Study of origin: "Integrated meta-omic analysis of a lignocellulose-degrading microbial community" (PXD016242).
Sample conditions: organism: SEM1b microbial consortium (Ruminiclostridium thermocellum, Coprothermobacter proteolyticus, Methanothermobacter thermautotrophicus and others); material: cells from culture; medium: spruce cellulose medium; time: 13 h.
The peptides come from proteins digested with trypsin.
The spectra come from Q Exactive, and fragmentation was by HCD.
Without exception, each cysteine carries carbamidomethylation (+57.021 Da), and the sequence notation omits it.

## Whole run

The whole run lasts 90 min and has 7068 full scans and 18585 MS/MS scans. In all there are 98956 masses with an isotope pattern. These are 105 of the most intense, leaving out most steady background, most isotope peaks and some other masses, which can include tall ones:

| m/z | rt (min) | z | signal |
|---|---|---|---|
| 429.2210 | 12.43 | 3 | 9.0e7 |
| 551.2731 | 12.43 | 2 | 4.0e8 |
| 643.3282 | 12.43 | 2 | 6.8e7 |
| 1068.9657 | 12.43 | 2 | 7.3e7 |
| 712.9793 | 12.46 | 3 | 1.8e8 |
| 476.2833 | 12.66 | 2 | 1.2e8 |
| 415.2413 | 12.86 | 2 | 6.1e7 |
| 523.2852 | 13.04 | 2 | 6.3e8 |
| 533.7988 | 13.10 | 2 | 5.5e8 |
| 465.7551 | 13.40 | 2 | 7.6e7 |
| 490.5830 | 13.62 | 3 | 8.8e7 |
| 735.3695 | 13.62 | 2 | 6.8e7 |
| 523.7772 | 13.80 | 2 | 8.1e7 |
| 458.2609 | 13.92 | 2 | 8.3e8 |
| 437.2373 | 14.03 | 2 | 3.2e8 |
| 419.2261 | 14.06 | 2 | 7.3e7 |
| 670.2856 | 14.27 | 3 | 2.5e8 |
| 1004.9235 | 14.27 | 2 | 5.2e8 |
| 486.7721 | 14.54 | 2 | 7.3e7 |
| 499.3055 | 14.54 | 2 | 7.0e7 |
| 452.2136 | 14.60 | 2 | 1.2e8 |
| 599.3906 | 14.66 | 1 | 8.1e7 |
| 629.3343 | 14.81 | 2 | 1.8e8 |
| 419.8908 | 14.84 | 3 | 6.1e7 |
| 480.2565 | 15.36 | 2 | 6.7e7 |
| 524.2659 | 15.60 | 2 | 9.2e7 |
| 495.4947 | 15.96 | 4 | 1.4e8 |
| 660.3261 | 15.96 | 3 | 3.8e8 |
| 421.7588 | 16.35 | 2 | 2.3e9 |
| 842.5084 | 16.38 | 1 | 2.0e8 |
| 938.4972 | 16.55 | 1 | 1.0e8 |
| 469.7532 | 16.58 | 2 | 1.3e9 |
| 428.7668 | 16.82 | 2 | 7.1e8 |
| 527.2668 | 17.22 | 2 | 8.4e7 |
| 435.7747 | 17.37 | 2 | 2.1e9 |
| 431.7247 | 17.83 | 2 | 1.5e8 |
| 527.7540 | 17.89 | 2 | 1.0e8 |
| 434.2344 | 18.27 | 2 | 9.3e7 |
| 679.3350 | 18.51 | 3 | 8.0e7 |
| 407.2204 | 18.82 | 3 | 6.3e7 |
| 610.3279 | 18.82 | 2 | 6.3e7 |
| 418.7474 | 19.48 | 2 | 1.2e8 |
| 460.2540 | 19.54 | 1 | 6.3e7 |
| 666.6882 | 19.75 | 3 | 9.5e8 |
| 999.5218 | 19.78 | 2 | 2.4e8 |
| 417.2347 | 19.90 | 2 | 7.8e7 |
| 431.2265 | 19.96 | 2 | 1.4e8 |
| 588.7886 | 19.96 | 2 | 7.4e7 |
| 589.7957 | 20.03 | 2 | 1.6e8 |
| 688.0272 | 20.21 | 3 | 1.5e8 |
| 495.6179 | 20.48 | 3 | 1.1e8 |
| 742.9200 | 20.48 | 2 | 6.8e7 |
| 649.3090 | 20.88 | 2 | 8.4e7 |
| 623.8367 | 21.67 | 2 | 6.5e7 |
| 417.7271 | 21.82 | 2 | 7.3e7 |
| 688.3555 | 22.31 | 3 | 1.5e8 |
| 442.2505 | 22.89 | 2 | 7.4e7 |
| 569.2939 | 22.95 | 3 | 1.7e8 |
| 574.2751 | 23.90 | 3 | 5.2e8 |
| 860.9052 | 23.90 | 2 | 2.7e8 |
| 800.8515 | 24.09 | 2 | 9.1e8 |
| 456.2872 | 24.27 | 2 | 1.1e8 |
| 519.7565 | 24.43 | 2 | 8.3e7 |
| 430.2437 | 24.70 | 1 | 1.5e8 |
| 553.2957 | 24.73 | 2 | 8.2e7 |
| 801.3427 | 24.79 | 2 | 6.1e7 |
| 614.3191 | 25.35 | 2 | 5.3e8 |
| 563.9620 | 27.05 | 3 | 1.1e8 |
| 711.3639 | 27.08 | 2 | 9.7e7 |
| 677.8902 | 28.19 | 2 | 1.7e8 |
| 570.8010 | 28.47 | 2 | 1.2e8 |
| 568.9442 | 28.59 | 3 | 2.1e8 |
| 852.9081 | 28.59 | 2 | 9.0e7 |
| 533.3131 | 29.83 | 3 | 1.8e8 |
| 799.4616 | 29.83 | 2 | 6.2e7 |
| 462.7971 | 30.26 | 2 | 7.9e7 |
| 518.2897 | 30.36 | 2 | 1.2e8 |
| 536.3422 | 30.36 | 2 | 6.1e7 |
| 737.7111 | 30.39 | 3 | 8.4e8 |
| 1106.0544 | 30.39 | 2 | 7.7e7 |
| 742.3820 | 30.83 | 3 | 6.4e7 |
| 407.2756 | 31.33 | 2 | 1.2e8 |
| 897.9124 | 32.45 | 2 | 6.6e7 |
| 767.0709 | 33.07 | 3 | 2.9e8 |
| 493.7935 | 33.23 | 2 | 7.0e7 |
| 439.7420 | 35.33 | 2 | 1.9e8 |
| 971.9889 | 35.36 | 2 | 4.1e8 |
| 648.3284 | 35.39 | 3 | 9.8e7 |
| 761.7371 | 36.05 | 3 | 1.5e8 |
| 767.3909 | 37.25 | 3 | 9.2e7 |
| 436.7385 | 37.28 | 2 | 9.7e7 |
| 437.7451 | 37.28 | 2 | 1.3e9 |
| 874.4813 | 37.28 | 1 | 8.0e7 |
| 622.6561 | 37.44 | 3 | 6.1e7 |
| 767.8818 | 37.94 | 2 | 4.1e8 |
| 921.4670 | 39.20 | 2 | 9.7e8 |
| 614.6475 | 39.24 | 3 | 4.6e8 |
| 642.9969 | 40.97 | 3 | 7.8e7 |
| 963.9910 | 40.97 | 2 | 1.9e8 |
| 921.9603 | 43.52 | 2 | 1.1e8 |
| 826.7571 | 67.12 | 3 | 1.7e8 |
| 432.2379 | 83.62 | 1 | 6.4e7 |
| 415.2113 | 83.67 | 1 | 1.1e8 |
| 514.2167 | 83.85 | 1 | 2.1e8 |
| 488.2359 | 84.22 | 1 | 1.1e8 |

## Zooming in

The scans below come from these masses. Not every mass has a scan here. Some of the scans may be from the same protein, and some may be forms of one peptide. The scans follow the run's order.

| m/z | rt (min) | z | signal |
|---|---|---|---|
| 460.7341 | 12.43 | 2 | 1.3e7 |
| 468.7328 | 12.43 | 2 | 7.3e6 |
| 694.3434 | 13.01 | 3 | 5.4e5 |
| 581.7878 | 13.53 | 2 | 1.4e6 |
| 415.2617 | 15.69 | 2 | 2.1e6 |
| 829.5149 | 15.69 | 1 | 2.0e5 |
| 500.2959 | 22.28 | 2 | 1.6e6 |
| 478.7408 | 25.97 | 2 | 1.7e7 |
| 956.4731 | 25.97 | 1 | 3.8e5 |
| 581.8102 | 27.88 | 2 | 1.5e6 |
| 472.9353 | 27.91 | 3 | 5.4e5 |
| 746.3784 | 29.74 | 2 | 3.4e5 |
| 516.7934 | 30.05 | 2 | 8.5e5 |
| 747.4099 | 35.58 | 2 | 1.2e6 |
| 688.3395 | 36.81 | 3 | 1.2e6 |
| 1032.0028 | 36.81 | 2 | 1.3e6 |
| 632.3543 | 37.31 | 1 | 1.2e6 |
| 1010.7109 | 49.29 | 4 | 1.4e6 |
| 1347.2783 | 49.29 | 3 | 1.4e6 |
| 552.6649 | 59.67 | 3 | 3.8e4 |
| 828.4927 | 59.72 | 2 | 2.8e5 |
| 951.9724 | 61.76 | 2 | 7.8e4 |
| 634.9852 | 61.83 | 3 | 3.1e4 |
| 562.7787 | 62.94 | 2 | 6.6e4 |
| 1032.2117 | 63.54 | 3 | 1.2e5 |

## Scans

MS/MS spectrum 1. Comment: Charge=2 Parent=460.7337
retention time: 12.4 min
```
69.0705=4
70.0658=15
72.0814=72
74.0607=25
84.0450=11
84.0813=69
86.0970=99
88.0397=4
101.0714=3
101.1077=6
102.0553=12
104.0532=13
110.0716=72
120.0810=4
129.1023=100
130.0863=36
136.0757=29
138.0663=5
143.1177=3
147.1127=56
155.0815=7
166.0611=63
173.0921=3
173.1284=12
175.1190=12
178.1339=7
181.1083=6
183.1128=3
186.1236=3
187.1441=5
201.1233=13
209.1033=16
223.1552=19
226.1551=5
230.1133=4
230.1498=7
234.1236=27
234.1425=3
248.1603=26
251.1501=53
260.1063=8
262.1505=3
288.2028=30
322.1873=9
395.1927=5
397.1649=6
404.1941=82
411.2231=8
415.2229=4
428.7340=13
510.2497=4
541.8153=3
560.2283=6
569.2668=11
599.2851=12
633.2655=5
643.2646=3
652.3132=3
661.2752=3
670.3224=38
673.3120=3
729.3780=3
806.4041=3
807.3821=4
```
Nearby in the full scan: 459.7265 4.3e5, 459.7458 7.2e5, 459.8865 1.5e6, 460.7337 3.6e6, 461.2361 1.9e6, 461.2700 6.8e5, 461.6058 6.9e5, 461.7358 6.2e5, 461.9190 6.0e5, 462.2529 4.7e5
Annotated peaks:
mz,ion
147.11,y1 +K
248.16,y2 +T
411.22,y3 +Y
599.29,y5 +GM
670.32,y6 +A
807.38,y7 +H
404.19,y7^2+
251.15,b2 +IH
322.19,b3 +A
510.25,b5 +GM
673.31,b6 +Y
129.10,y1-H2O
130.09,y1-NH3
230.15,y2-H2O
652.31,y6-H2O
395.19,y7-H2O^2+
223.16,a2
181.11,internal-HA-CO
209.10,internal-HA
260.11,internal-AGM
397.16,internal-HAGM
74.06,immonium T
84.08,immonium K-NH3
86.10,immonium L/I
101.11,immonium K
104.05,immonium M
110.07,immonium H
136.08,immonium Y
Best candidate: IHAGMYTK, highly likely
From: Chain A, Rubrerythrin From Pyrococcus Furiosus (COPRO5265_0476, B5Y7T8, Coprothermobacter proteolyticus)

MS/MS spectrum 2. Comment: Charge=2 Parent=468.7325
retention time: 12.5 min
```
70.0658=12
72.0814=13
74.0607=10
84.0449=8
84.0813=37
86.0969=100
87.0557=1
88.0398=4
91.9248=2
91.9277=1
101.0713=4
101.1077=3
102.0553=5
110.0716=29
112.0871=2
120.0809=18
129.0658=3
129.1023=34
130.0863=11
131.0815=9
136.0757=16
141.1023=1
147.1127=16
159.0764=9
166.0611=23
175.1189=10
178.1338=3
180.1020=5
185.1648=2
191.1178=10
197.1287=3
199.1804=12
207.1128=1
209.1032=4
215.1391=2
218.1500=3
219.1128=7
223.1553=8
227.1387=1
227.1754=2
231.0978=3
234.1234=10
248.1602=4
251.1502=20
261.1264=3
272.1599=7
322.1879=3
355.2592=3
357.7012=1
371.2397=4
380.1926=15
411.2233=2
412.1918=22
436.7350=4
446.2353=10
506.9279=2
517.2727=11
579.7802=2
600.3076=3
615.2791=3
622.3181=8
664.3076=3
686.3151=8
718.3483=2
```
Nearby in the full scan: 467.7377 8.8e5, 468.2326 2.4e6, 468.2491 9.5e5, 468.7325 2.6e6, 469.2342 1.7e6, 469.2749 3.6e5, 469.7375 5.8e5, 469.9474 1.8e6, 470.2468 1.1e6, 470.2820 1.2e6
Compared with scan 1, this peptide measures about 16.00 Da heavier. The peaks in common include that scan's b2, b3, y1, y2 and y3. Shifted by that mass, divided by the ion's charge: that scan's y5 to 615.28, y6 to 686.32, y7^2+ to 412.19.
Annotated peaks:
mz,ion
147.11,y1 +K
248.16,y2 +T
411.22,y3 +Y
615.28,y5 +GM[+15.9949]
686.32,y6 +A
412.19,y7^2+ +H
251.15,b2 +IH
322.19,b3 +A
129.10,y1-H2O
130.09,y1-NH3
622.32,y6-CH4SO
380.19,y7-CH4SO^2+
223.16,a2
436.74,precursor-CH4SO^2+
101.07,internal-AG-CO
129.07,internal-AG
209.10,internal-HA
74.06,immonium T
84.08,immonium K-NH3
86.10,immonium L/I
101.11,immonium K
110.07,immonium H
136.08,immonium Y
Best candidate: IHAGM[+15.9949]YTK, almost certain
From: Chain A, Rubrerythrin From Pyrococcus Furiosus (COPRO5265_0476, B5Y7T8, Coprothermobacter proteolyticus)

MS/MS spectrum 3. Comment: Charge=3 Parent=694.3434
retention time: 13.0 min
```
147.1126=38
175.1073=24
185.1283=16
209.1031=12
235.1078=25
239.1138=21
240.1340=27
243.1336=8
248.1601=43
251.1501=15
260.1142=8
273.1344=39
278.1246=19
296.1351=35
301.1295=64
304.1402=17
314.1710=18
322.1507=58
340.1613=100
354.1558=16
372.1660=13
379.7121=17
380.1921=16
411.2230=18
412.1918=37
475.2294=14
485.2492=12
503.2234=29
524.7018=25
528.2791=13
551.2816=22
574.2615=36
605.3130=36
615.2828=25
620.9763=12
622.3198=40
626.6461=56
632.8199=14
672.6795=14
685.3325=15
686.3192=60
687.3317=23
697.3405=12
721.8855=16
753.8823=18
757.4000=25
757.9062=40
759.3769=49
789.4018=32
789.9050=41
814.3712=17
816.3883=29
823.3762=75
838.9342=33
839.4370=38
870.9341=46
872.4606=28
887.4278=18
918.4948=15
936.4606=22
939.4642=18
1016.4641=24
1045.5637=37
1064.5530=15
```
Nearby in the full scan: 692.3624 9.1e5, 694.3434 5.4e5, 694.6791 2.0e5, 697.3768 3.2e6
Annotated peaks:
mz,ion
147.11,y1 +K
248.16,y2 +T
411.22,y3 +Y
615.28,y5 +GM[+15.9949]
686.32,y6 +A
823.38,y7 +H
412.19,y7^2+
936.46,y8 +I
1064.55,y9 +K
632.82,y11^2+ +AE
697.34,y12^2+ +E
753.88,y13^2+ +L
789.40,y14^2+ +A
870.93,y15^2+ +Y
939.46,y16^2+ +H
626.65,y16^3+
340.16,b3 +TTH
503.22,b4 +Y
574.26,b5 +A
816.39,b7 +LE
887.43,b8 +A
1016.46,b9 +E
551.28,y5-CH4SO
622.32,y6-CH4SO
759.38,y7-CH4SO
380.19,y7-CH4SO^2+
872.46,y8-CH4SO
721.89,y13-CH4SO^2+
757.40,y14-CH4SO^2+
838.93,y15-CH4SO^2+
322.15,b3-H2O
175.11,a2
475.23,a4
672.68,precursor-CH4SO^3+
185.13,internal-AL
209.10,internal-HA
235.11,internal-YA
239.11,internal-TH
243.13,internal-LE
251.15,internal-IH
273.13,internal-HY-CO
301.13,internal-HY
314.17,internal-ALE
372.17,internal-HYA
485.25,internal-HYAL
757.91,y14-CH4SO^2+ isotope
789.91,y14^2+ isotope
839.44,y15-CH4SO^2+ isotope
Best candidate: TTHYALEAEKIHAGM[+15.9949]YTK via the M+1 peak, almost certain
From: Chain A, Rubrerythrin From Pyrococcus Furiosus (COPRO5265_0476, B5Y7T8, Coprothermobacter proteolyticus)

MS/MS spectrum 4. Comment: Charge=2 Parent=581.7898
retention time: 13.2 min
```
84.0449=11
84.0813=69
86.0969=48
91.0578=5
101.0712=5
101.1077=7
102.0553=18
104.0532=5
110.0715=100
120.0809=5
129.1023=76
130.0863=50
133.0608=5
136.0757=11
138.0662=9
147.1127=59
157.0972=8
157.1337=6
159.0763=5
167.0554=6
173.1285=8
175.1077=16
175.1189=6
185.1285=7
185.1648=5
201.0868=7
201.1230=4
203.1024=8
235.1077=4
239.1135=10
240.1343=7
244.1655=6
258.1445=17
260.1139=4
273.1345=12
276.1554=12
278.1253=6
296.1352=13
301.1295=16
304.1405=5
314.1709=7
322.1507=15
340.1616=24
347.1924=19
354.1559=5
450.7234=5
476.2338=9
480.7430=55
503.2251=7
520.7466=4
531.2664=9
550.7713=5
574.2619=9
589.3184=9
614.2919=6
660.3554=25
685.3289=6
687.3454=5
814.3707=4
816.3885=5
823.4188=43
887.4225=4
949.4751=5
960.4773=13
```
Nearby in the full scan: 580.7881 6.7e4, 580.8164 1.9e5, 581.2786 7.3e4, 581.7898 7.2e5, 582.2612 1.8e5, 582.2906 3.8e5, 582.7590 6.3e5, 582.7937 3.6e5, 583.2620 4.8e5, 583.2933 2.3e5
Annotated peaks:
mz,ion
147.11,y1 +K
276.16,y2 +E
347.19,y3 +A
476.23,y4 +E
589.32,y5 +L
660.36,y6 +A
823.42,y7 +Y
960.48,y8 +H
480.74,y8^2+
531.27,y9^2+ +T
203.10,b2 +TT
340.16,b3 +H
503.23,b4 +Y
574.26,b5 +A
687.35,b6 +L
816.39,b7 +E
887.42,b8 +A
129.10,y1-H2O
130.09,y1-NH3
258.14,y2-H2O
322.15,b3-H2O
175.11,a2
157.13,internal-AL-CO
185.13,internal-AL
201.09,internal-EA
235.11,internal-YA
239.11,internal-TH
273.13,internal-HY-CO
301.13,internal-HY
314.17,internal-ALE
84.04,immonium E-H2O
84.08,immonium K-NH3
86.10,immonium L/I
101.11,immonium K
102.06,immonium E
110.07,immonium H
136.08,immonium Y
Best candidate: TTHYALEAEK, almost certain
From: Chain A, Rubrerythrin From Pyrococcus Furiosus (COPRO5265_0476, B5Y7T8, Coprothermobacter proteolyticus)

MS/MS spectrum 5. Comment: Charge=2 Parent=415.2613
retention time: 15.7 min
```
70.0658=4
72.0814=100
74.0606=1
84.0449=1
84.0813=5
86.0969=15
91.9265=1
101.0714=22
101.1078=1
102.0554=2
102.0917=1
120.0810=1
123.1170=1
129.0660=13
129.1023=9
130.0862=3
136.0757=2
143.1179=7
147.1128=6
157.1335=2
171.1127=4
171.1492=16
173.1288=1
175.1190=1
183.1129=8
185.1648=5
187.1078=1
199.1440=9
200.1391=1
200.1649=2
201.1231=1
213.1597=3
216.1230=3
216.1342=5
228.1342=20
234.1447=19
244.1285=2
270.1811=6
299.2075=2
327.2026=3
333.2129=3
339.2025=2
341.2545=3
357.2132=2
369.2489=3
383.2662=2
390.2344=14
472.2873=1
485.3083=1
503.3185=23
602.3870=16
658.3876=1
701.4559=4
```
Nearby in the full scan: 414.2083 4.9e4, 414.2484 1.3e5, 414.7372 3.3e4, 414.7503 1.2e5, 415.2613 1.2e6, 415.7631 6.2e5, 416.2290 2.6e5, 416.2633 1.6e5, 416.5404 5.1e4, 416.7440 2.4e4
Annotated peaks:
mz,ion
147.11,y1 +K
234.14,y2 +S
333.21,y3 +V
390.23,y4 +G
503.32,y5 +L
602.39,y6 +V
701.46,y7 +V
129.07,b2 +GA
228.13,b3 +V
327.20,b4 +V
129.10,y1-H2O
130.09,y1-NH3
216.13,y2-H2O
187.11,y4-NH3^2+
485.31,y5-H2O
101.07,a2
200.14,a3
299.21,a4
143.12,internal-AV-CO
171.11,internal-AV
171.15,internal-VV-CO
185.16,internal-VL-CO
199.14,internal-VV
213.16,internal-VL
244.13,internal-GVS
270.18,internal-AVV
357.21,internal-LGVS
369.25,internal-VVLG
383.27,internal-AVVL
72.08,immonium V
84.08,immonium K-NH3
86.10,immonium L/I
101.11,immonium K
Best candidate: GAVVLGVSK, almost certain
From: thioredoxin-dependent peroxiredoxin (Cthe_1465, A3DFG5, Acetivibrio thermocellus)

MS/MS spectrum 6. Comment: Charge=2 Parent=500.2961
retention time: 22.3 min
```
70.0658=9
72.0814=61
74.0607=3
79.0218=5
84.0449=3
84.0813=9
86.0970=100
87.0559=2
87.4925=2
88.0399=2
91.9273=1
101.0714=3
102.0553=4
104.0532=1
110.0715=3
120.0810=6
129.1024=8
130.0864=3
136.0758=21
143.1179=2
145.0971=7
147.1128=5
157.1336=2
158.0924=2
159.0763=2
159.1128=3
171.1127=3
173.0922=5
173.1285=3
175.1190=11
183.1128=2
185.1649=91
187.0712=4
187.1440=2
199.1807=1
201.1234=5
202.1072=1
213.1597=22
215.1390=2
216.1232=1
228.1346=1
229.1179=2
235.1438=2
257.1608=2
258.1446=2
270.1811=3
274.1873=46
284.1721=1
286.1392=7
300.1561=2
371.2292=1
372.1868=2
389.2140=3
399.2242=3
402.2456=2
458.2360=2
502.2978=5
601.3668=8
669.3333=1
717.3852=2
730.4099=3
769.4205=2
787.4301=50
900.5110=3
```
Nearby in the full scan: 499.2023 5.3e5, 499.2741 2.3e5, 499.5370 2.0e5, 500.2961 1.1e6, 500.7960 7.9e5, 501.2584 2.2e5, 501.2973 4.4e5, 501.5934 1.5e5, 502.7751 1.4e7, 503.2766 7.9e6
Annotated peaks:
mz,ion
175.12,y1 +R
274.19,y2 +V
389.21,y3 +D
502.30,y4 +I
601.37,y5 +V
730.41,y6 +E
787.43,y7 +G
900.51,y8 +I
213.16,b2 +VI
270.18,b3 +G
399.22,b4 +E
158.09,y1-NH3
257.16,y2-NH3
372.19,y3-NH3
769.42,y7-H2O
185.16,a2
371.23,a4
143.12,internal-IG-CO
159.08,internal-GE-CO
171.11,internal-IG
187.07,internal-GE
201.12,internal-EV-CO
229.12,internal-EV
286.14,internal-GEV
300.16,internal-IGE
72.08,immonium V
84.04,immonium E-H2O
86.10,immonium L/I
88.04,immonium D
102.06,immonium E
Best candidate: VIGEVIDVR, almost certain
From: Exosome complex component Csl4 (csl4, A0A842YL74, Methanothermobacter thermautotrophicus)

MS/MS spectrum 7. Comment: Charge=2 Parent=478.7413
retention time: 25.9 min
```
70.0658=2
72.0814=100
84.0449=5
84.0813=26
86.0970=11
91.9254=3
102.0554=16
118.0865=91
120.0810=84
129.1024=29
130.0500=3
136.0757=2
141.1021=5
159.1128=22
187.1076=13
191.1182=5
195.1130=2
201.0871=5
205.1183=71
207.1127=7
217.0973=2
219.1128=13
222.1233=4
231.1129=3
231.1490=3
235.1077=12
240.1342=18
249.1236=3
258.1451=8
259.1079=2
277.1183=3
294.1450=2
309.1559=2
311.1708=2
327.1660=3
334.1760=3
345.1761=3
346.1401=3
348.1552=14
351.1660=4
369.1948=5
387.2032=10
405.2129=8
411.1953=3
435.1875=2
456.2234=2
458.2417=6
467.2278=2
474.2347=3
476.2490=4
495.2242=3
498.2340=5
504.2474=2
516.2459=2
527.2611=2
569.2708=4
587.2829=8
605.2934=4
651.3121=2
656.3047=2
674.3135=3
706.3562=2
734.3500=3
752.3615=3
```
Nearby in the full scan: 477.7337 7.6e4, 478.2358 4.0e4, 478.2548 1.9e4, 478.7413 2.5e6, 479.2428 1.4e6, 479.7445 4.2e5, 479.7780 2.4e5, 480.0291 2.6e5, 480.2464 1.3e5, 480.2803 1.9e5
Annotated peaks:
mz,ion
118.09,y1 +V
205.12,y2 +S
258.15,b2 +EK
405.21,b3 +F
476.25,b4 +A
605.29,b5 +E
752.36,b6 +F
187.11,y2-H2O
334.18,y3-H2O
240.13,b2-H2O
387.20,b3-H2O
458.24,b4-H2O
587.28,b5-H2O
294.15,b5-H2O^2+
734.35,b6-H2O
411.20,b7-H2O^2+
102.06,a1
191.12,internal-FA-CO
201.09,internal-AE
207.11,internal-FS-CO
217.10,internal-FS-H2O
219.11,internal-FA
235.11,internal-FS
249.12,internal-EF-CO
259.11,internal-EF-H2O
277.12,internal-EF
348.16,internal-FAE
435.19,internal-AEFS
495.22,internal-FAEF
72.08,immonium V
84.04,immonium E-H2O
84.08,immonium K-NH3
120.08,immonium F
Best candidate: EKFAEFSV, almost certain
From: Chain A, Rubrerythrin From Pyrococcus Furiosus (COPRO5265_0476, B5Y7T8, Coprothermobacter proteolyticus)

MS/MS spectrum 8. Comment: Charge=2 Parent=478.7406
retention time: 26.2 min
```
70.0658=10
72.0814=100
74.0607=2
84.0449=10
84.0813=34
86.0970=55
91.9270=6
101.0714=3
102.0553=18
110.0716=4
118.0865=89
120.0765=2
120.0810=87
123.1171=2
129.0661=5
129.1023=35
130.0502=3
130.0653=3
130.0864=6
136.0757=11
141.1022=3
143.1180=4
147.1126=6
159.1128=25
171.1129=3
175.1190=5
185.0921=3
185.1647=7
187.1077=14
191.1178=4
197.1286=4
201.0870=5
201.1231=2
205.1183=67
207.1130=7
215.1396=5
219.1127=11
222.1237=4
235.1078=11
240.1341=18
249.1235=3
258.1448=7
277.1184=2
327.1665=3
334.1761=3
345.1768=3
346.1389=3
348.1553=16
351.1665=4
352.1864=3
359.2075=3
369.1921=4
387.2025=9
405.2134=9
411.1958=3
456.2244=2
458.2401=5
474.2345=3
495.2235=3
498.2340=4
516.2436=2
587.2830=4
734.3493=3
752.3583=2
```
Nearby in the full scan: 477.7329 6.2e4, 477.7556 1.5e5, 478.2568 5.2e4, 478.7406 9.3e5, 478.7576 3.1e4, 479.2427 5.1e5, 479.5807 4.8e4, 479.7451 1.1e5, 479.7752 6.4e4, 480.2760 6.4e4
The same precursor as scan 7 and at about the same time. Shared peaks include that scan's b2, b3, b6, y1 and y2.
Annotated peaks:
mz,ion
118.09,y1 +V
205.12,y2 +S
352.19,y3 +F
258.14,b2 +EK
405.21,b3 +F
752.36,b6 +AEF
187.11,y2-H2O
334.18,y3-H2O
240.13,b2-H2O
387.20,b3-H2O
458.24,b4-H2O
587.28,b5-H2O
734.35,b6-H2O
411.20,b7-H2O^2+
102.06,a1
191.12,internal-FA-CO
201.09,internal-AE
207.11,internal-FS-CO
219.11,internal-FA
235.11,internal-FS
249.12,internal-EF-CO
277.12,internal-EF
348.16,internal-FAE
495.22,internal-FAEF
72.08,immonium V
84.04,immonium E-H2O
84.08,immonium K-NH3
120.08,immonium F
Best candidate: EKFAEFSV, almost certain
From: Chain A, Rubrerythrin From Pyrococcus Furiosus (COPRO5265_0476, B5Y7T8, Coprothermobacter proteolyticus)

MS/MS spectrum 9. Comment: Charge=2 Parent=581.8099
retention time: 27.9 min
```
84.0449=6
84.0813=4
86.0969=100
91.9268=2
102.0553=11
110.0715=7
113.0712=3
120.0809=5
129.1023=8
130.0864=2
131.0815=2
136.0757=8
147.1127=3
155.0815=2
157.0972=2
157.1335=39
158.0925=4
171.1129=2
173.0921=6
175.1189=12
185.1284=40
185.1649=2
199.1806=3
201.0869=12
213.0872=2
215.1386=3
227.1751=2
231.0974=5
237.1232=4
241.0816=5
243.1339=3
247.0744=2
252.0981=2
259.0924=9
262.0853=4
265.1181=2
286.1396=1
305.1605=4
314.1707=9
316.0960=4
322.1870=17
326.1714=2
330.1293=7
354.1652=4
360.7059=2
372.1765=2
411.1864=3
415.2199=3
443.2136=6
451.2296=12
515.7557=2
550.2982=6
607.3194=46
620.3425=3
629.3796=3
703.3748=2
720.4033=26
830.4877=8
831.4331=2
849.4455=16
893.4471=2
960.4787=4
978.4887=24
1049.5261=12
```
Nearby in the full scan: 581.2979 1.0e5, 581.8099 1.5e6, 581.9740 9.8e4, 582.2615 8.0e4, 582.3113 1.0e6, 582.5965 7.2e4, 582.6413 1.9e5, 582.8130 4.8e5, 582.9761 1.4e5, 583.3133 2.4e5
Annotated peaks:
mz,ion
175.12,y1 +R
322.19,y2 +F
451.23,y3 +E
550.30,y4 +V
607.32,y5 +G
720.40,y6 +L
360.71,y6^2+
849.45,y7 +E
978.49,y8 +E
1049.53,y9 +A
185.13,b2 +LA
314.17,b3 +E
443.21,b4 +E
158.09,y1-NH3
305.16,y2-NH3
703.37,y6-NH3
831.43,y7-H2O
960.48,y8-H2O
157.13,a2
415.22,a4
129.10,internal-GV-CO
157.10,internal-GV
171.11,internal-LG
173.09,internal-AE-CO
201.09,internal-AE
215.14,internal-EL-CO
231.10,internal-EE-CO
241.08,internal-EE-H2O
243.13,internal-EL
259.09,internal-EE
286.14,internal-GVE
330.13,internal-AEE
354.17,internal-EEL-H2O
372.18,internal-EEL
84.04,immonium E-H2O
86.10,immonium L/I
102.06,immonium E
120.08,immonium F
Best candidate: LAEELGVEFR, almost certain
From: Radical SAM domain protein (TEPIRE1_0077, F4LRM3, Tepidanaerobacter acetatoxydans)

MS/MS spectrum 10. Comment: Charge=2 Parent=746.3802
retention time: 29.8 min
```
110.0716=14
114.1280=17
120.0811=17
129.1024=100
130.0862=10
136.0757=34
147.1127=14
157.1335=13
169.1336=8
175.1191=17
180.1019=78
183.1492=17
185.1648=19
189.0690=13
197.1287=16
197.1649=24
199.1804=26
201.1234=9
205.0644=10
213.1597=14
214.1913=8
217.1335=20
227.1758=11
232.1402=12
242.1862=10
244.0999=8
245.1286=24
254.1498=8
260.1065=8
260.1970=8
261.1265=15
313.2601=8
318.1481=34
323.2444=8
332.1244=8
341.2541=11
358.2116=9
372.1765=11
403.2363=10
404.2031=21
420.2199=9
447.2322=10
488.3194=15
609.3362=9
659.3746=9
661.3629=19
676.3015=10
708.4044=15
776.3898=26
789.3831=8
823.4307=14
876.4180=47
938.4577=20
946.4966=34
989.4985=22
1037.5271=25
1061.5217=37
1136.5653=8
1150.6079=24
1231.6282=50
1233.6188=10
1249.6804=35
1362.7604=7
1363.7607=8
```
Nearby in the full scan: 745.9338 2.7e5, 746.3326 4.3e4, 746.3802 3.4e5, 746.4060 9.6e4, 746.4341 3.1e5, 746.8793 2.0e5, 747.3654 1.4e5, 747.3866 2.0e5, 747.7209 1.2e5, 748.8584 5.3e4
Annotated peaks:
mz,ion
175.12,y1 +R
232.14,y2 +G
420.22,y4 +TS
661.36,y6 +LQ
776.39,y7 +D
946.50,y9 +GI
1061.52,y10 +D
1231.63,y12 +GL
261.13,b2 +IM[+15.9949]
318.15,b3 +G
197.13,b2-CH4SO
254.15,b3-CH4SO
Best candidate: IM[+15.9949]GLDGIDLQTSGR, almost certain
From: Exosome complex component Csl4 (csl4, A0A842YL74, Methanothermobacter thermautotrophicus)

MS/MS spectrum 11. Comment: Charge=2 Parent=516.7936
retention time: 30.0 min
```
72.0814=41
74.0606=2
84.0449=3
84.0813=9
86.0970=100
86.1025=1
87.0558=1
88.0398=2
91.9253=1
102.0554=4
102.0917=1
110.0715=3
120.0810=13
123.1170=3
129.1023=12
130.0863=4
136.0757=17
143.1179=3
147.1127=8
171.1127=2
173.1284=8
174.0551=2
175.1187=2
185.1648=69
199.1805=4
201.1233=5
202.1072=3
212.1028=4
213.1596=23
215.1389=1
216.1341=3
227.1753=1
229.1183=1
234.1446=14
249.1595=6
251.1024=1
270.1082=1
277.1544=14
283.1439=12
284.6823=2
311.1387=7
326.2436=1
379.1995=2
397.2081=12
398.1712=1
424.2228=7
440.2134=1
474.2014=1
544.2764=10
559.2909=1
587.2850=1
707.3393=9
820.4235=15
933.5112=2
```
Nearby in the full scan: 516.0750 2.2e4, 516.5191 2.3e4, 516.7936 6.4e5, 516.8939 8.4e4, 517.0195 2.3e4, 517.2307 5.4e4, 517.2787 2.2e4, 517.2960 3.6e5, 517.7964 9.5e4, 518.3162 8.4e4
Annotated peaks:
mz,ion
147.11,y1 +K
234.14,y2 +S
397.21,y3 +Y
544.28,y4 +F
707.34,y5 +Y
820.42,y6 +L
933.51,y7 +I
213.16,b2 +VI
326.24,b3 +L
129.10,y1-H2O
130.09,y1-NH3
216.13,y2-H2O
379.20,y3-H2O
185.16,a2
199.18,internal-IL-CO
227.18,internal-IL
249.16,internal-LY-CO
251.10,internal-YS
277.15,internal-LY
283.14,internal-YF-CO
311.14,internal-YF
398.17,internal-FYS
424.22,internal-LYF
474.20,internal-YFY
587.29,internal-LYFY
72.08,immonium V
84.08,immonium K-NH3
86.10,immonium L/I
120.08,immonium F
136.08,immonium Y
Best candidate: VILYFYSK, almost certain
From: thioredoxin-dependent peroxiredoxin (Cthe_1465, A3DFG5, Acetivibrio thermocellus)

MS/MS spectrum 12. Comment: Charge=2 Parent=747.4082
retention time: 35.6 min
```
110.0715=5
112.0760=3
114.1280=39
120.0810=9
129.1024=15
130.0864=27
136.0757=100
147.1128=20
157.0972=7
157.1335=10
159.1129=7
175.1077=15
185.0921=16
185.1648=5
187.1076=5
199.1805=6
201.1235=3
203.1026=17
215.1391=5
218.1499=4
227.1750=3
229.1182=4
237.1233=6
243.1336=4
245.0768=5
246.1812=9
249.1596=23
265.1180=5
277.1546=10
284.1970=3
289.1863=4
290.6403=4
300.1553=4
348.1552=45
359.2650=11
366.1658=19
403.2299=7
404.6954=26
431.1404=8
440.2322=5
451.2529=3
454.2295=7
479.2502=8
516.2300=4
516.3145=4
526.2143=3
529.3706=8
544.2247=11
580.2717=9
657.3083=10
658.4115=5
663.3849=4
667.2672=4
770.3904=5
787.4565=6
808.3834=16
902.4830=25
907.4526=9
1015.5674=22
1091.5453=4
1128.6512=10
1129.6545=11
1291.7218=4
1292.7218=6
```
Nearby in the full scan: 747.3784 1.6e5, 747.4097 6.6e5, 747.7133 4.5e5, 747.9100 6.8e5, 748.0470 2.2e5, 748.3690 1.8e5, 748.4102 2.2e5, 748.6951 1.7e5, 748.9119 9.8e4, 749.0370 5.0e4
Annotated peaks:
mz,ion
147.11,y1 +K
246.18,y2 +V
359.27,y3 +I
529.37,y5 +GI
658.41,y6 +E
787.46,y7 +E
902.48,y8 +D
1015.57,y9 +I
1128.65,y10 +L
1291.72,y11 +Y
203.10,b2 +TT
366.17,b3 +Y
479.25,b4 +L
129.10,y1-H2O
130.09,y1-NH3
185.09,b2-H2O
348.16,b3-H2O
175.11,a2
451.25,a4
199.18,internal-LI-CO
201.12,internal-ID-CO
227.18,internal-LI
229.12,internal-ID
237.12,internal-TY-CO
245.08,internal-DE
249.16,internal-YL-CO
265.12,internal-TY
277.15,internal-YL
284.20,internal-GII
300.16,internal-EGI
431.14,internal-DEEG
136.08,immonium Y
1129.65,y10 isotope
1292.72,y11 isotope
Best candidate: TTYLIDEEGIIVK, almost certain
From: thioredoxin-dependent peroxiredoxin (Cthe_1465, A3DFG5, Acetivibrio thermocellus)

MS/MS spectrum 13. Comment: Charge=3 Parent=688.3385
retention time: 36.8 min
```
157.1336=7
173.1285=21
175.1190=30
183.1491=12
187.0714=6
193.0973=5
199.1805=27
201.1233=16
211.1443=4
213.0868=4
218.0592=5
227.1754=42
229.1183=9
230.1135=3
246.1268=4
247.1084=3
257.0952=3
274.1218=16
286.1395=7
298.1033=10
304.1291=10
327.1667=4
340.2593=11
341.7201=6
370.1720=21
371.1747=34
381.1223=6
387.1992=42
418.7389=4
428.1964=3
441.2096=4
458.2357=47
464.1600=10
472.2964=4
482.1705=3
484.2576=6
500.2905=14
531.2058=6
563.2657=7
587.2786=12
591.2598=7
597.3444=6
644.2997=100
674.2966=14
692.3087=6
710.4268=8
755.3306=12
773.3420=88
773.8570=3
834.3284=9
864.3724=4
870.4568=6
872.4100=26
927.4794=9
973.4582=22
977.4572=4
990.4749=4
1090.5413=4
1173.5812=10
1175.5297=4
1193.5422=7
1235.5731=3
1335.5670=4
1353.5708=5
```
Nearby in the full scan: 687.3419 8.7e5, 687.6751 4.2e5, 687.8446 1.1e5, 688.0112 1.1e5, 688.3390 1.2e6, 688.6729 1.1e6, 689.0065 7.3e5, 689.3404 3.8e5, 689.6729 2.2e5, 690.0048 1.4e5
Annotated peaks:
mz,ion
175.12,y1 +R
387.20,y3 +PD
458.24,y4 +A
587.28,y5 +E
644.30,y6 +G
773.34,y7 +E
872.41,y8 +V
973.46,y9 +T
1193.54,y11 +GY
1353.57,y12 +C
227.18,b2 +IL
340.26,b3 +I
500.29,b4 +C
597.34,b5 +P
710.43,b6 +I
870.46,b7 +C
927.48,b8 +G
1090.54,b9 +Y
370.17,y3-NH3
441.21,y4-NH3
755.33,y7-H2O
428.20,y8-NH3^2+
1175.53,y11-H2O
1335.57,y12-H2O
1173.58,b10-H2O
199.18,a2
472.30,a4
173.13,internal-TV-CO
183.15,internal-PI-CO
187.07,internal-EG
201.12,internal-TV
211.14,internal-PI
213.09,internal-PD
218.06,internal-CG
229.12,internal-VE
246.13,internal-IC-CO
274.12,internal-IC
286.14,internal-VEG
371.17,internal-ICP
381.12,internal-CGY
482.17,internal-CGYT
484.26,internal-LICP
531.21,internal-CPIC
591.26,internal-PICGY
692.31,internal-PICGYT
Best candidate: ILICPICGYTVEGEAPDR, almost certain
From: Chain A, Rubrerythrin From Pyrococcus Furiosus (COPRO5265_0476, B5Y7T8, Coprothermobacter proteolyticus)

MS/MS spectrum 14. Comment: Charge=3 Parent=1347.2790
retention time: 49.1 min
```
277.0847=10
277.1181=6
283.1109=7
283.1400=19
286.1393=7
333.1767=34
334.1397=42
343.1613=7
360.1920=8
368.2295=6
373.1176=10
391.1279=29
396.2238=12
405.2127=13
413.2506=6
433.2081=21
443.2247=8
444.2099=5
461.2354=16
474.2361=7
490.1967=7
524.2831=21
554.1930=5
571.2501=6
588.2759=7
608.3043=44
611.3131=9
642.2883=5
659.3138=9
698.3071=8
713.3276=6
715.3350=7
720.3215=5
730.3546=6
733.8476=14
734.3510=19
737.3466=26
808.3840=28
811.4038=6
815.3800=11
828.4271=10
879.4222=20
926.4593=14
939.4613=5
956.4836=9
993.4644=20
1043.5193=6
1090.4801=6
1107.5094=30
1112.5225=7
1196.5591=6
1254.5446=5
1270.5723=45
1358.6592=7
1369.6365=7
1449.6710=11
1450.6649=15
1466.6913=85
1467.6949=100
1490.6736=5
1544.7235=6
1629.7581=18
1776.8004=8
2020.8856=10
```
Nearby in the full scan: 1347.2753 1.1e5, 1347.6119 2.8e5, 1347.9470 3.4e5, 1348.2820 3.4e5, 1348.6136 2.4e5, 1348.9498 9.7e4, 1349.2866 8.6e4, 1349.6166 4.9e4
Annotated peaks:
mz,ion
333.18,y3 +GEK
461.24,y4 +Q
608.30,y5 +F
737.35,y6 +E
808.38,y7 +A
879.42,y8 +A
993.46,y9 +N
1107.51,y10 +N
1270.57,y11 +Y
1369.64,y12 +V
1466.69,y13 +P
733.85,y13^2+
1629.76,y14 +Y
815.38,y14^2+
1776.80,y15 +M[+15.9949]
334.14,b3 +FGE
433.21,b4 +V
715.34,b7 +PAN
828.43,b8 +L
956.48,b9 +Q
1043.52,b10 +S
1358.66,b13 +SID
1544.72,b15 +GE
443.22,y4-H2O
444.21,y4-NH3
720.32,y6-NH3
1090.48,y10-NH3
1449.67,y13-NH3
811.40,b8-NH3
939.46,b9-NH3
405.21,a4
277.08,internal-EM[+15.9949]
277.12,internal-FE
283.14,internal-PAN
286.14,internal-GEV
343.16,internal-EVN
360.19,internal-YPV
373.12,internal-NEM[+15.9949]-H2O
391.13,internal-NEM[+15.9949]
396.22,internal-PANL
474.24,internal-PVYN
490.20,internal-VNEM[+15.9949]
524.28,internal-PANLQ
554.19,internal-NEM[+15.9949]Y
588.28,internal-PVYNN
611.31,internal-PANLQS
659.31,internal-PVYNNA
734.35,y13^2+ isotope
1450.66,y13-NH3 isotope
1467.69,y13 isotope
Best candidate: FGEVPANLQSSIDGETFEVNEM[+15.9949]YPVYNNAAEFQGEK, almost certain
From: Chain A, Rubrerythrin From Pyrococcus Furiosus (COPRO5265_0476, B5Y7T8, Coprothermobacter proteolyticus)

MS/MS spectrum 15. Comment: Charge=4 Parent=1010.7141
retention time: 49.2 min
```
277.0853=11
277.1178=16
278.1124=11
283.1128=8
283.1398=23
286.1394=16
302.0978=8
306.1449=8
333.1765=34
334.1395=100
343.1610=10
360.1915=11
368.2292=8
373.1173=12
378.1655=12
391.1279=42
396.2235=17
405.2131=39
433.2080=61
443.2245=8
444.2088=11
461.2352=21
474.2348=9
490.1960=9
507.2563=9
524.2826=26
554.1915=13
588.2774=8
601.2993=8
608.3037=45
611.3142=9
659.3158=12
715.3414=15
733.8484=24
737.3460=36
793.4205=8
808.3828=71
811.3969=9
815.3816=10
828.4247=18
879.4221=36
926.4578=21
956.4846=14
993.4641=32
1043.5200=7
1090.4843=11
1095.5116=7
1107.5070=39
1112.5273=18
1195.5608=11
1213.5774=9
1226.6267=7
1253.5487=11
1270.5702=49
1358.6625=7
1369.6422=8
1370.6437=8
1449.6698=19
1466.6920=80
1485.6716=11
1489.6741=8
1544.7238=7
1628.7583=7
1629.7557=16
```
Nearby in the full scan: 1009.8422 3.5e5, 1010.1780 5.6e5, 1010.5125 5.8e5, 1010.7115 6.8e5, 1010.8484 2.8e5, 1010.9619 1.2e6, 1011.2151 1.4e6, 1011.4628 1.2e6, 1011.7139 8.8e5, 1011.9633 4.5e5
The same neutral mass as scan 14, in a different charge state and at about the same time. Recurring here: that scan's y9, y10, y11, y12, y13, y13^2+, y14 and y14^2+.
Annotated peaks:
mz,ion
333.18,y3 +GEK
461.24,y4 +Q
608.30,y5 +F
737.35,y6 +E
808.38,y7 +A
879.42,y8 +A
993.46,y9 +N
1107.51,y10 +N
1270.57,y11 +Y
1369.64,y12 +V
1466.69,y13 +P
733.85,y13^2+
1629.76,y14 +Y
815.38,y14^2+
334.14,b3 +FGE
433.21,b4 +V
601.30,b6 +PA
715.34,b7 +N
828.42,b8 +L
956.48,b9 +Q
1043.52,b10 +S
1358.66,b13 +SID
1544.72,b15 +GE
443.22,y4-H2O
444.21,y4-NH3
1090.48,y10-NH3
1253.55,y11-NH3
1449.67,y13-NH3
811.40,b8-NH3
1112.53,b11-H2O
1628.76,b16-NH3
306.14,a3
405.21,a4
277.09,internal-EM[+15.9949]
277.12,internal-FE
278.11,internal-YN
283.14,internal-PAN
286.14,internal-GEV
302.10,internal-DGE
343.16,internal-EVN
360.19,internal-YPV
373.12,internal-NEM[+15.9949]-H2O
378.17,internal-ETF
391.13,internal-NEM[+15.9949]
396.22,internal-PANL
474.23,internal-PVYN
490.20,internal-VNEM[+15.9949]
524.28,internal-PANLQ
554.19,internal-NEM[+15.9949]Y
588.28,internal-PVYNN
611.31,internal-PANLQS
659.32,internal-PVYNNA
1370.64,y12 isotope
Best candidate: FGEVPANLQSSIDGETFEVNEM[+15.9949]YPVYNNAAEFQGEK, almost certain
From: Chain A, Rubrerythrin From Pyrococcus Furiosus (COPRO5265_0476, B5Y7T8, Coprothermobacter proteolyticus)

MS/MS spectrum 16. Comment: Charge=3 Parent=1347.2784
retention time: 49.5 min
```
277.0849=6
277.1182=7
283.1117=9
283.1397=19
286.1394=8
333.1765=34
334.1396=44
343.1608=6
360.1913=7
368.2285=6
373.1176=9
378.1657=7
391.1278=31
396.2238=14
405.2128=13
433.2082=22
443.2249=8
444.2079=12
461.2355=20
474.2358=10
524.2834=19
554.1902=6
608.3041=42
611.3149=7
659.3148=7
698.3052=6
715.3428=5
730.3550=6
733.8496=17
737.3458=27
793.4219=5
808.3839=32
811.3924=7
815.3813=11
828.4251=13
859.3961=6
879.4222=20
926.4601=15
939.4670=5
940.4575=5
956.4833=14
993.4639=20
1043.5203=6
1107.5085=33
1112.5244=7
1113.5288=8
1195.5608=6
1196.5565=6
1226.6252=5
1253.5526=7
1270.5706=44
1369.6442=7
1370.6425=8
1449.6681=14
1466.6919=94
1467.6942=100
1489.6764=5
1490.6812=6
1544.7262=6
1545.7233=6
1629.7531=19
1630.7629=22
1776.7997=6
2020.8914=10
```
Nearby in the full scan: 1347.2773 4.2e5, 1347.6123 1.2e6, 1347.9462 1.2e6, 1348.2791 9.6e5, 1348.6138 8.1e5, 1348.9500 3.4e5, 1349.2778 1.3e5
The same precursor as scan 14 and at about the same time. Shared peaks include that scan's y10, y11, y12, y13, y13^2+, y14, y14^2+ and y15.
Annotated peaks:
mz,ion
333.18,y3 +GEK
461.24,y4 +Q
608.30,y5 +F
737.35,y6 +E
808.38,y7 +A
879.42,y8 +A
993.46,y9 +N
1107.51,y10 +N
1270.57,y11 +Y
1369.64,y12 +V
1466.69,y13 +P
733.85,y13^2+
1629.75,y14 +Y
815.38,y14^2+
1776.80,y15 +M[+15.9949]
334.14,b3 +FGE
433.21,b4 +V
715.34,b7 +PAN
828.43,b8 +L
956.48,b9 +Q
1043.52,b10 +S
1544.73,b15
443.22,y4-H2O
444.21,y4-NH3
1253.55,y11-NH3
1449.67,y13-NH3
811.39,b8-NH3
1113.53,b11-NH3
405.21,a4
277.08,internal-EM[+15.9949]
277.12,internal-FE
283.14,internal-PAN
286.14,internal-GEV
343.16,internal-EVN
360.19,internal-YPV
373.12,internal-NEM[+15.9949]-H2O
378.17,internal-ETF
391.13,internal-NEM[+15.9949]
396.22,internal-PANL
474.24,internal-PVYN
524.28,internal-PANLQ
554.19,internal-NEM[+15.9949]Y
611.31,internal-PANLQS
659.31,internal-PVYNNA
1370.64,y12 isotope
1467.69,y13 isotope
1545.72,b15 isotope
1630.76,y14 isotope
Best candidate: FGEVPANLQSSIDGETFEVNEM[+15.9949]YPVYNNAAEFQGEK, almost certain
From: Chain A, Rubrerythrin From Pyrococcus Furiosus (COPRO5265_0476, B5Y7T8, Coprothermobacter proteolyticus)

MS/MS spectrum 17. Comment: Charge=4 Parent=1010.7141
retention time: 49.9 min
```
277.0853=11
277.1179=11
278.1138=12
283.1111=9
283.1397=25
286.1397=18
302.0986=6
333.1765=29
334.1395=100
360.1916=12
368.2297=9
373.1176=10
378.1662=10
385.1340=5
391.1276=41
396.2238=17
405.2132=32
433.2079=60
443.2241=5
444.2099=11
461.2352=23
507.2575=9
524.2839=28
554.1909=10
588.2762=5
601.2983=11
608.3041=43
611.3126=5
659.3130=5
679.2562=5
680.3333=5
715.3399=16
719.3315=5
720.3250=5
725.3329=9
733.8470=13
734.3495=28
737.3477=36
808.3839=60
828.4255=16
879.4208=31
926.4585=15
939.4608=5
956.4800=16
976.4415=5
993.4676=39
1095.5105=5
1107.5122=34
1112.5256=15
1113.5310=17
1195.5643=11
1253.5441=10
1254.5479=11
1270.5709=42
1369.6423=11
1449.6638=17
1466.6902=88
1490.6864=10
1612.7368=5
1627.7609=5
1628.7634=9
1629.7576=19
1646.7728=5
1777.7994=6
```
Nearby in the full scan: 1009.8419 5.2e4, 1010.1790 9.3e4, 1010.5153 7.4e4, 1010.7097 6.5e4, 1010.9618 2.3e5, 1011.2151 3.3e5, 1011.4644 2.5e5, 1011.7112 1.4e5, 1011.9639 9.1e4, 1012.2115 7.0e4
The same precursor as scan 15. Shared peaks include scan 15's y8, y9, y10, y11, y12, y13, y13^2+ and y14.
Annotated peaks:
mz,ion
333.18,y3 +GEK
461.24,y4 +Q
608.30,y5 +F
737.35,y6 +E
808.38,y7 +A
879.42,y8 +A
993.47,y9 +N
1107.51,y10 +N
1270.57,y11 +Y
1369.64,y12 +V
1466.69,y13 +P
733.85,y13^2+
1629.76,y14 +Y
334.14,b3 +FGE
433.21,b4 +V
601.30,b6 +PA
715.34,b7 +N
828.43,b8 +L
956.48,b9 +Q
443.22,y4-H2O
444.21,y4-NH3
719.33,y6-H2O
720.33,y6-NH3
976.44,y9-NH3
1253.54,y11-NH3
1449.66,y13-NH3
725.33,y13-NH3^2+
1612.74,y14-NH3
939.46,b9-NH3
1113.53,b11-NH3
1627.76,b16-H2O
405.21,a4
277.09,internal-EM[+15.9949]
277.12,internal-FE
278.11,internal-YN
283.14,internal-PAN
286.14,internal-GEV
302.10,internal-DGE
360.19,internal-YPV
373.12,internal-NEM[+15.9949]-H2O
378.17,internal-ETF
391.13,internal-NEM[+15.9949]
396.22,internal-PANL
524.28,internal-PANLQ
554.19,internal-NEM[+15.9949]Y
588.28,internal-PVYNN
611.31,internal-PANLQS
659.31,internal-PVYNNA
1254.55,y11-NH3 isotope
Best candidate: FGEVPANLQSSIDGETFEVNEM[+15.9949]YPVYNNAAEFQGEK, almost certain
From: Chain A, Rubrerythrin From Pyrococcus Furiosus (COPRO5265_0476, B5Y7T8, Coprothermobacter proteolyticus)

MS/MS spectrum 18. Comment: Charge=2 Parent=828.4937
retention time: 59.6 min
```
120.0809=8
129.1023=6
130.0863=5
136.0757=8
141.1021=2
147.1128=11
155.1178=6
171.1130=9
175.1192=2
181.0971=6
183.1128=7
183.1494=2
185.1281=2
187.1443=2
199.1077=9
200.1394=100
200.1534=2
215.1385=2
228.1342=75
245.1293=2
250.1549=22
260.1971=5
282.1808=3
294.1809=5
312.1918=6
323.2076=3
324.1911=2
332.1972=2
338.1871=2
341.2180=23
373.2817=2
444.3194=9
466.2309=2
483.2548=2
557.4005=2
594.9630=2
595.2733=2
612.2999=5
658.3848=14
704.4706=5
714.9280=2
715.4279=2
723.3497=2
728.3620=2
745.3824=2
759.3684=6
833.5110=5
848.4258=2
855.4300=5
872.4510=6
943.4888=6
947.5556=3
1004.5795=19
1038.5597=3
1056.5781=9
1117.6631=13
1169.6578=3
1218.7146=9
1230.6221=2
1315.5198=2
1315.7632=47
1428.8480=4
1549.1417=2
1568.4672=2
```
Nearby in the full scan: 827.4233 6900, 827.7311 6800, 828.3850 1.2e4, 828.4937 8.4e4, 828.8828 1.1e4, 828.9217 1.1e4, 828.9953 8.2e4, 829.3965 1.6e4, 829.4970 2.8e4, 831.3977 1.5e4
Annotated peaks:
mz,ion
147.11,y1 +K
260.20,y2 +I
373.28,y3 +L
444.32,y4 +A
557.40,y5 +I
704.47,y6 +F
833.51,y7 +E
947.56,y8 +N
1004.58,y9 +G
1117.66,y10 +L
1218.71,y11 +T
1315.76,y12 +P
658.38,y12^2+
1428.85,y13 +L
714.93,y13^2+
228.13,b2 +NI
341.22,b3 +L
129.10,y1-H2O
130.09,y1-NH3
323.21,b3-H2O
324.19,b3-NH3
200.14,a2
171.11,internal-LG
181.10,internal-PT-H2O
185.13,internal-IA
187.14,internal-TL-CO
199.11,internal-PT
215.14,internal-TL
294.18,internal-LPT-H2O
312.19,internal-LPT
332.20,internal-FIA
483.25,internal-PTLGN
612.30,internal-PTLGNE
120.08,immonium F
715.43,y13^2+ isotope
Best candidate: NILPTLGNEFIALIK, almost certain
From: Polar amino acid ABC transporter, inner membrane subunit (Cthe_2279, A3DHQ2, Acetivibrio thermocellus)

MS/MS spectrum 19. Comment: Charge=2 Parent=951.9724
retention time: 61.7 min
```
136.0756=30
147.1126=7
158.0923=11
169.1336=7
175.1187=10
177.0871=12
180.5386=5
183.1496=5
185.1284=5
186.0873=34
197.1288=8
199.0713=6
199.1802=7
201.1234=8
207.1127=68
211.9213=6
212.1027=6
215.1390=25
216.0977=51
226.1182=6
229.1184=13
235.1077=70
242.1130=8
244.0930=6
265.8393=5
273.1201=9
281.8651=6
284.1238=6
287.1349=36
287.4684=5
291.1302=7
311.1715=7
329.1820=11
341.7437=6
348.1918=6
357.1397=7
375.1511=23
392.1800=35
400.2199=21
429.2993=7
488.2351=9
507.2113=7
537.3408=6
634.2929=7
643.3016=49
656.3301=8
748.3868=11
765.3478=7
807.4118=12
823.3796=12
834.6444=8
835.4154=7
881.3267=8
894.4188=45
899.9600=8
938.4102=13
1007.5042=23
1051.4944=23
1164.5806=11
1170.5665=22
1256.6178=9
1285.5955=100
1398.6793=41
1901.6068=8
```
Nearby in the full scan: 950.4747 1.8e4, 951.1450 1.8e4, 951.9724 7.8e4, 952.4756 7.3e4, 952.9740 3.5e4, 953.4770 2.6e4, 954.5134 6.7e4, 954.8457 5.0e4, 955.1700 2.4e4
Annotated peaks:
mz,ion
177.09,y2 +AS
291.13,y3 +N
392.18,y4 +T
235.11,b2 +SF
348.19,b3 +I
894.42,b8
1007.50,b9 +L
1170.57,b10 +Y
1285.60,b11 +D
643.30,b11^2+
1398.68,b12 +I
273.12,y3-H2O
375.15,y4-NH3
488.24,y5-NH3
634.29,b11-H2O^2+
207.11,a2
158.09,internal-NA-CO
186.09,internal-NA
197.13,internal-LT-H2O
201.12,internal-ID-CO
215.14,internal-LT
216.10,internal-TN
229.12,internal-ID
287.13,internal-TNA
311.17,internal-LTN-H2O
329.18,internal-LTN
400.22,internal-LTNA
507.21,internal-DLYD
136.08,immonium Y
Best candidate: SFIDTSKDLYDILTNAS, almost certain
From: Radical SAM domain protein (Cthe_0533, A3DCU0, Acetivibrio thermocellus)

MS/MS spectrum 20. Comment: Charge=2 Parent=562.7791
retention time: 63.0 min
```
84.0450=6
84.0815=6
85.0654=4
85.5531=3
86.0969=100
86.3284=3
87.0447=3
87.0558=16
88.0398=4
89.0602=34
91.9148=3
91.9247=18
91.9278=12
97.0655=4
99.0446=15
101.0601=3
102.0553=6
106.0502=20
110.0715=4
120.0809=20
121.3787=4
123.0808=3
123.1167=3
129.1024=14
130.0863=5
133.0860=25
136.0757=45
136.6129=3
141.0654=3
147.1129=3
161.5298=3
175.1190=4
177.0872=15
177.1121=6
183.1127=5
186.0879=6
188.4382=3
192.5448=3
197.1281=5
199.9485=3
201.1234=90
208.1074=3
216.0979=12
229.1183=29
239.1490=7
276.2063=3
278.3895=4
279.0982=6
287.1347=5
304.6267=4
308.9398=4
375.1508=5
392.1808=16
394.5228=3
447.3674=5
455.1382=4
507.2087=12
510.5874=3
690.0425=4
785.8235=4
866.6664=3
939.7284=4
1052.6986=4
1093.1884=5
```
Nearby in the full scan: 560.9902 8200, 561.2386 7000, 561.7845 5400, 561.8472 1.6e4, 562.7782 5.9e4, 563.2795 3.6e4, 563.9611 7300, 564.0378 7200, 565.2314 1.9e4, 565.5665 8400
Annotated peaks:
mz,ion
106.05,y1 +S
177.09,y2 +A
229.12,b2 +DL
392.18,b3 +Y
507.21,b4 +D
375.15,y4-NH3
88.04,a1
201.12,a2
186.09,internal-NA
216.10,internal-TN
279.10,internal-YD
287.13,internal-TNA
86.10,immonium L/I
87.06,immonium N
136.08,immonium Y
Best candidate: DLYDILTNAS, about even
From: Radical SAM domain protein (Cthe_0533, A3DCU0, Acetivibrio thermocellus), if the peptide is right

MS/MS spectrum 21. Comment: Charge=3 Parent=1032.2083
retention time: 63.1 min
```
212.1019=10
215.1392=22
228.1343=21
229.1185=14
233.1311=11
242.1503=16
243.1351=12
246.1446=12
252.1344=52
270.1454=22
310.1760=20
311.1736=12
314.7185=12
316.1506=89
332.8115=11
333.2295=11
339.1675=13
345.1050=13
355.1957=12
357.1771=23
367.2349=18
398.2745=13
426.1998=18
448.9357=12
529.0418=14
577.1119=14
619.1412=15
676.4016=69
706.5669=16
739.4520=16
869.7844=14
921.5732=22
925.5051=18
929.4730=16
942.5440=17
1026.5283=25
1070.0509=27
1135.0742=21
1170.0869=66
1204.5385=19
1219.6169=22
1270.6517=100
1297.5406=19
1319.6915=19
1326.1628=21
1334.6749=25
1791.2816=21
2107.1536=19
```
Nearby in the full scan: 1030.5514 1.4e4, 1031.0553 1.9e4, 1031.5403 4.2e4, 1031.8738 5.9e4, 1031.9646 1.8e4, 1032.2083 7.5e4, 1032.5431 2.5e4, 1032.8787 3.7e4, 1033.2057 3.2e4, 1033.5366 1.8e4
Annotated peaks: none made
Best candidate: no reliable match

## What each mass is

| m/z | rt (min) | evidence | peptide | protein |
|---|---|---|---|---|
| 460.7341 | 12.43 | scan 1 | IHAGMYTK | Chain A, Rubrerythrin From Pyrococcus Furiosus (B5Y7T8) |
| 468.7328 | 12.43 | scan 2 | IHAGM[+15.9949]YTK | Chain A, Rubrerythrin From Pyrococcus Furiosus (B5Y7T8) |
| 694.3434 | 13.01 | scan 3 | TTHYALEAEKIHAGM[+15.9949]YTK via the M+1 peak | Chain A, Rubrerythrin From Pyrococcus Furiosus (B5Y7T8) |
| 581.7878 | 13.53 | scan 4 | TTHYALEAEK | Chain A, Rubrerythrin From Pyrococcus Furiosus (B5Y7T8) |
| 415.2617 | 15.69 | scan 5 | GAVVLGVSK | thioredoxin-dependent peroxiredoxin (A3DFG5) |
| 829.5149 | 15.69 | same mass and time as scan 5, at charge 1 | GAVVLGVSK | thioredoxin-dependent peroxiredoxin (A3DFG5) |
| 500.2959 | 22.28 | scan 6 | VIGEVIDVR | csl4 |
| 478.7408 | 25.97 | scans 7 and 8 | EKFAEFSV | Chain A, Rubrerythrin From Pyrococcus Furiosus (B5Y7T8) |
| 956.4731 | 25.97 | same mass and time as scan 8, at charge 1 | EKFAEFSV | Chain A, Rubrerythrin From Pyrococcus Furiosus (B5Y7T8) |
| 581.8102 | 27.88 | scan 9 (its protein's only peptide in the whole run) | LAEELGVEFR | Radical SAM domain protein (F4LRM3) (rests on one peptide) |
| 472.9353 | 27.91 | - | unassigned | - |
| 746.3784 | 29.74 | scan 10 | IM[+15.9949]GLDGIDLQTSGR | csl4 |
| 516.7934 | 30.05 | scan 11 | VILYFYSK | thioredoxin-dependent peroxiredoxin (A3DFG5) |
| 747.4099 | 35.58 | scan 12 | TTYLIDEEGIIVK | thioredoxin-dependent peroxiredoxin (A3DFG5) |
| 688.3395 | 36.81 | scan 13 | ILICPICGYTVEGEAPDR | Chain A, Rubrerythrin From Pyrococcus Furiosus (B5Y7T8) |
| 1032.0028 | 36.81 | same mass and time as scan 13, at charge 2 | ILICPICGYTVEGEAPDR | Chain A, Rubrerythrin From Pyrococcus Furiosus (B5Y7T8) |
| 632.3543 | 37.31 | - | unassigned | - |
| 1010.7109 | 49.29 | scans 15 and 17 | FGEVPANLQSSIDGETFEVNEM[+15.9949]YPVYNNAAEFQGEK | Chain A, Rubrerythrin From Pyrococcus Furiosus (B5Y7T8) |
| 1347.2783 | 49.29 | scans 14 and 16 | FGEVPANLQSSIDGETFEVNEM[+15.9949]YPVYNNAAEFQGEK | Chain A, Rubrerythrin From Pyrococcus Furiosus (B5Y7T8) |
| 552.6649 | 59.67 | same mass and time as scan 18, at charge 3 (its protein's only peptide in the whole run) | NILPTLGNEFIALIK | Polar amino acid ABC transporter, inner membrane subunit (A3DHQ2) (rests on one peptide) |
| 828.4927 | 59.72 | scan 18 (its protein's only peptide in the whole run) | NILPTLGNEFIALIK | Polar amino acid ABC transporter, inner membrane subunit (A3DHQ2) (rests on one peptide) |
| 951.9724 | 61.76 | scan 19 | SFIDTSKDLYDILTNAS | Radical SAM domain protein (A3DCU0) |
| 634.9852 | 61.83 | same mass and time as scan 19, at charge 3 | SFIDTSKDLYDILTNAS | Radical SAM domain protein (A3DCU0) |
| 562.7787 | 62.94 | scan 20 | DLYDILTNAS (only a guess) | Radical SAM domain protein (A3DCU0), if the peptide is right |
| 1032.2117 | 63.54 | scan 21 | unassigned | - |

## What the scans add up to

- Scans 1, 2, 3, 4, 7, 8, 13, 14, 15, 16 and 17: 6 peptides of Chain A, Rubrerythrin From Pyrococcus Furiosus (COPRO5265_0476, B5Y7T8, Coprothermobacter proteolyticus). These scans cover residues 63-98, 103-120, 136-153 and 162-169 of its 169 residues.
- Scans 5, 11 and 12: 3 peptides of thioredoxin-dependent peroxiredoxin (Cthe_1465, A3DFG5, Acetivibrio thermocellus). These scans cover residues 31-38, 62-70 and 120-132 of its 150 residues.
- Scans 6 and 10: 2 peptides of Exosome complex component Csl4 (csl4, A0A842YL74, Methanothermobacter thermautotrophicus). These scans cover residues 69-77 and 133-146 of its 189 residues.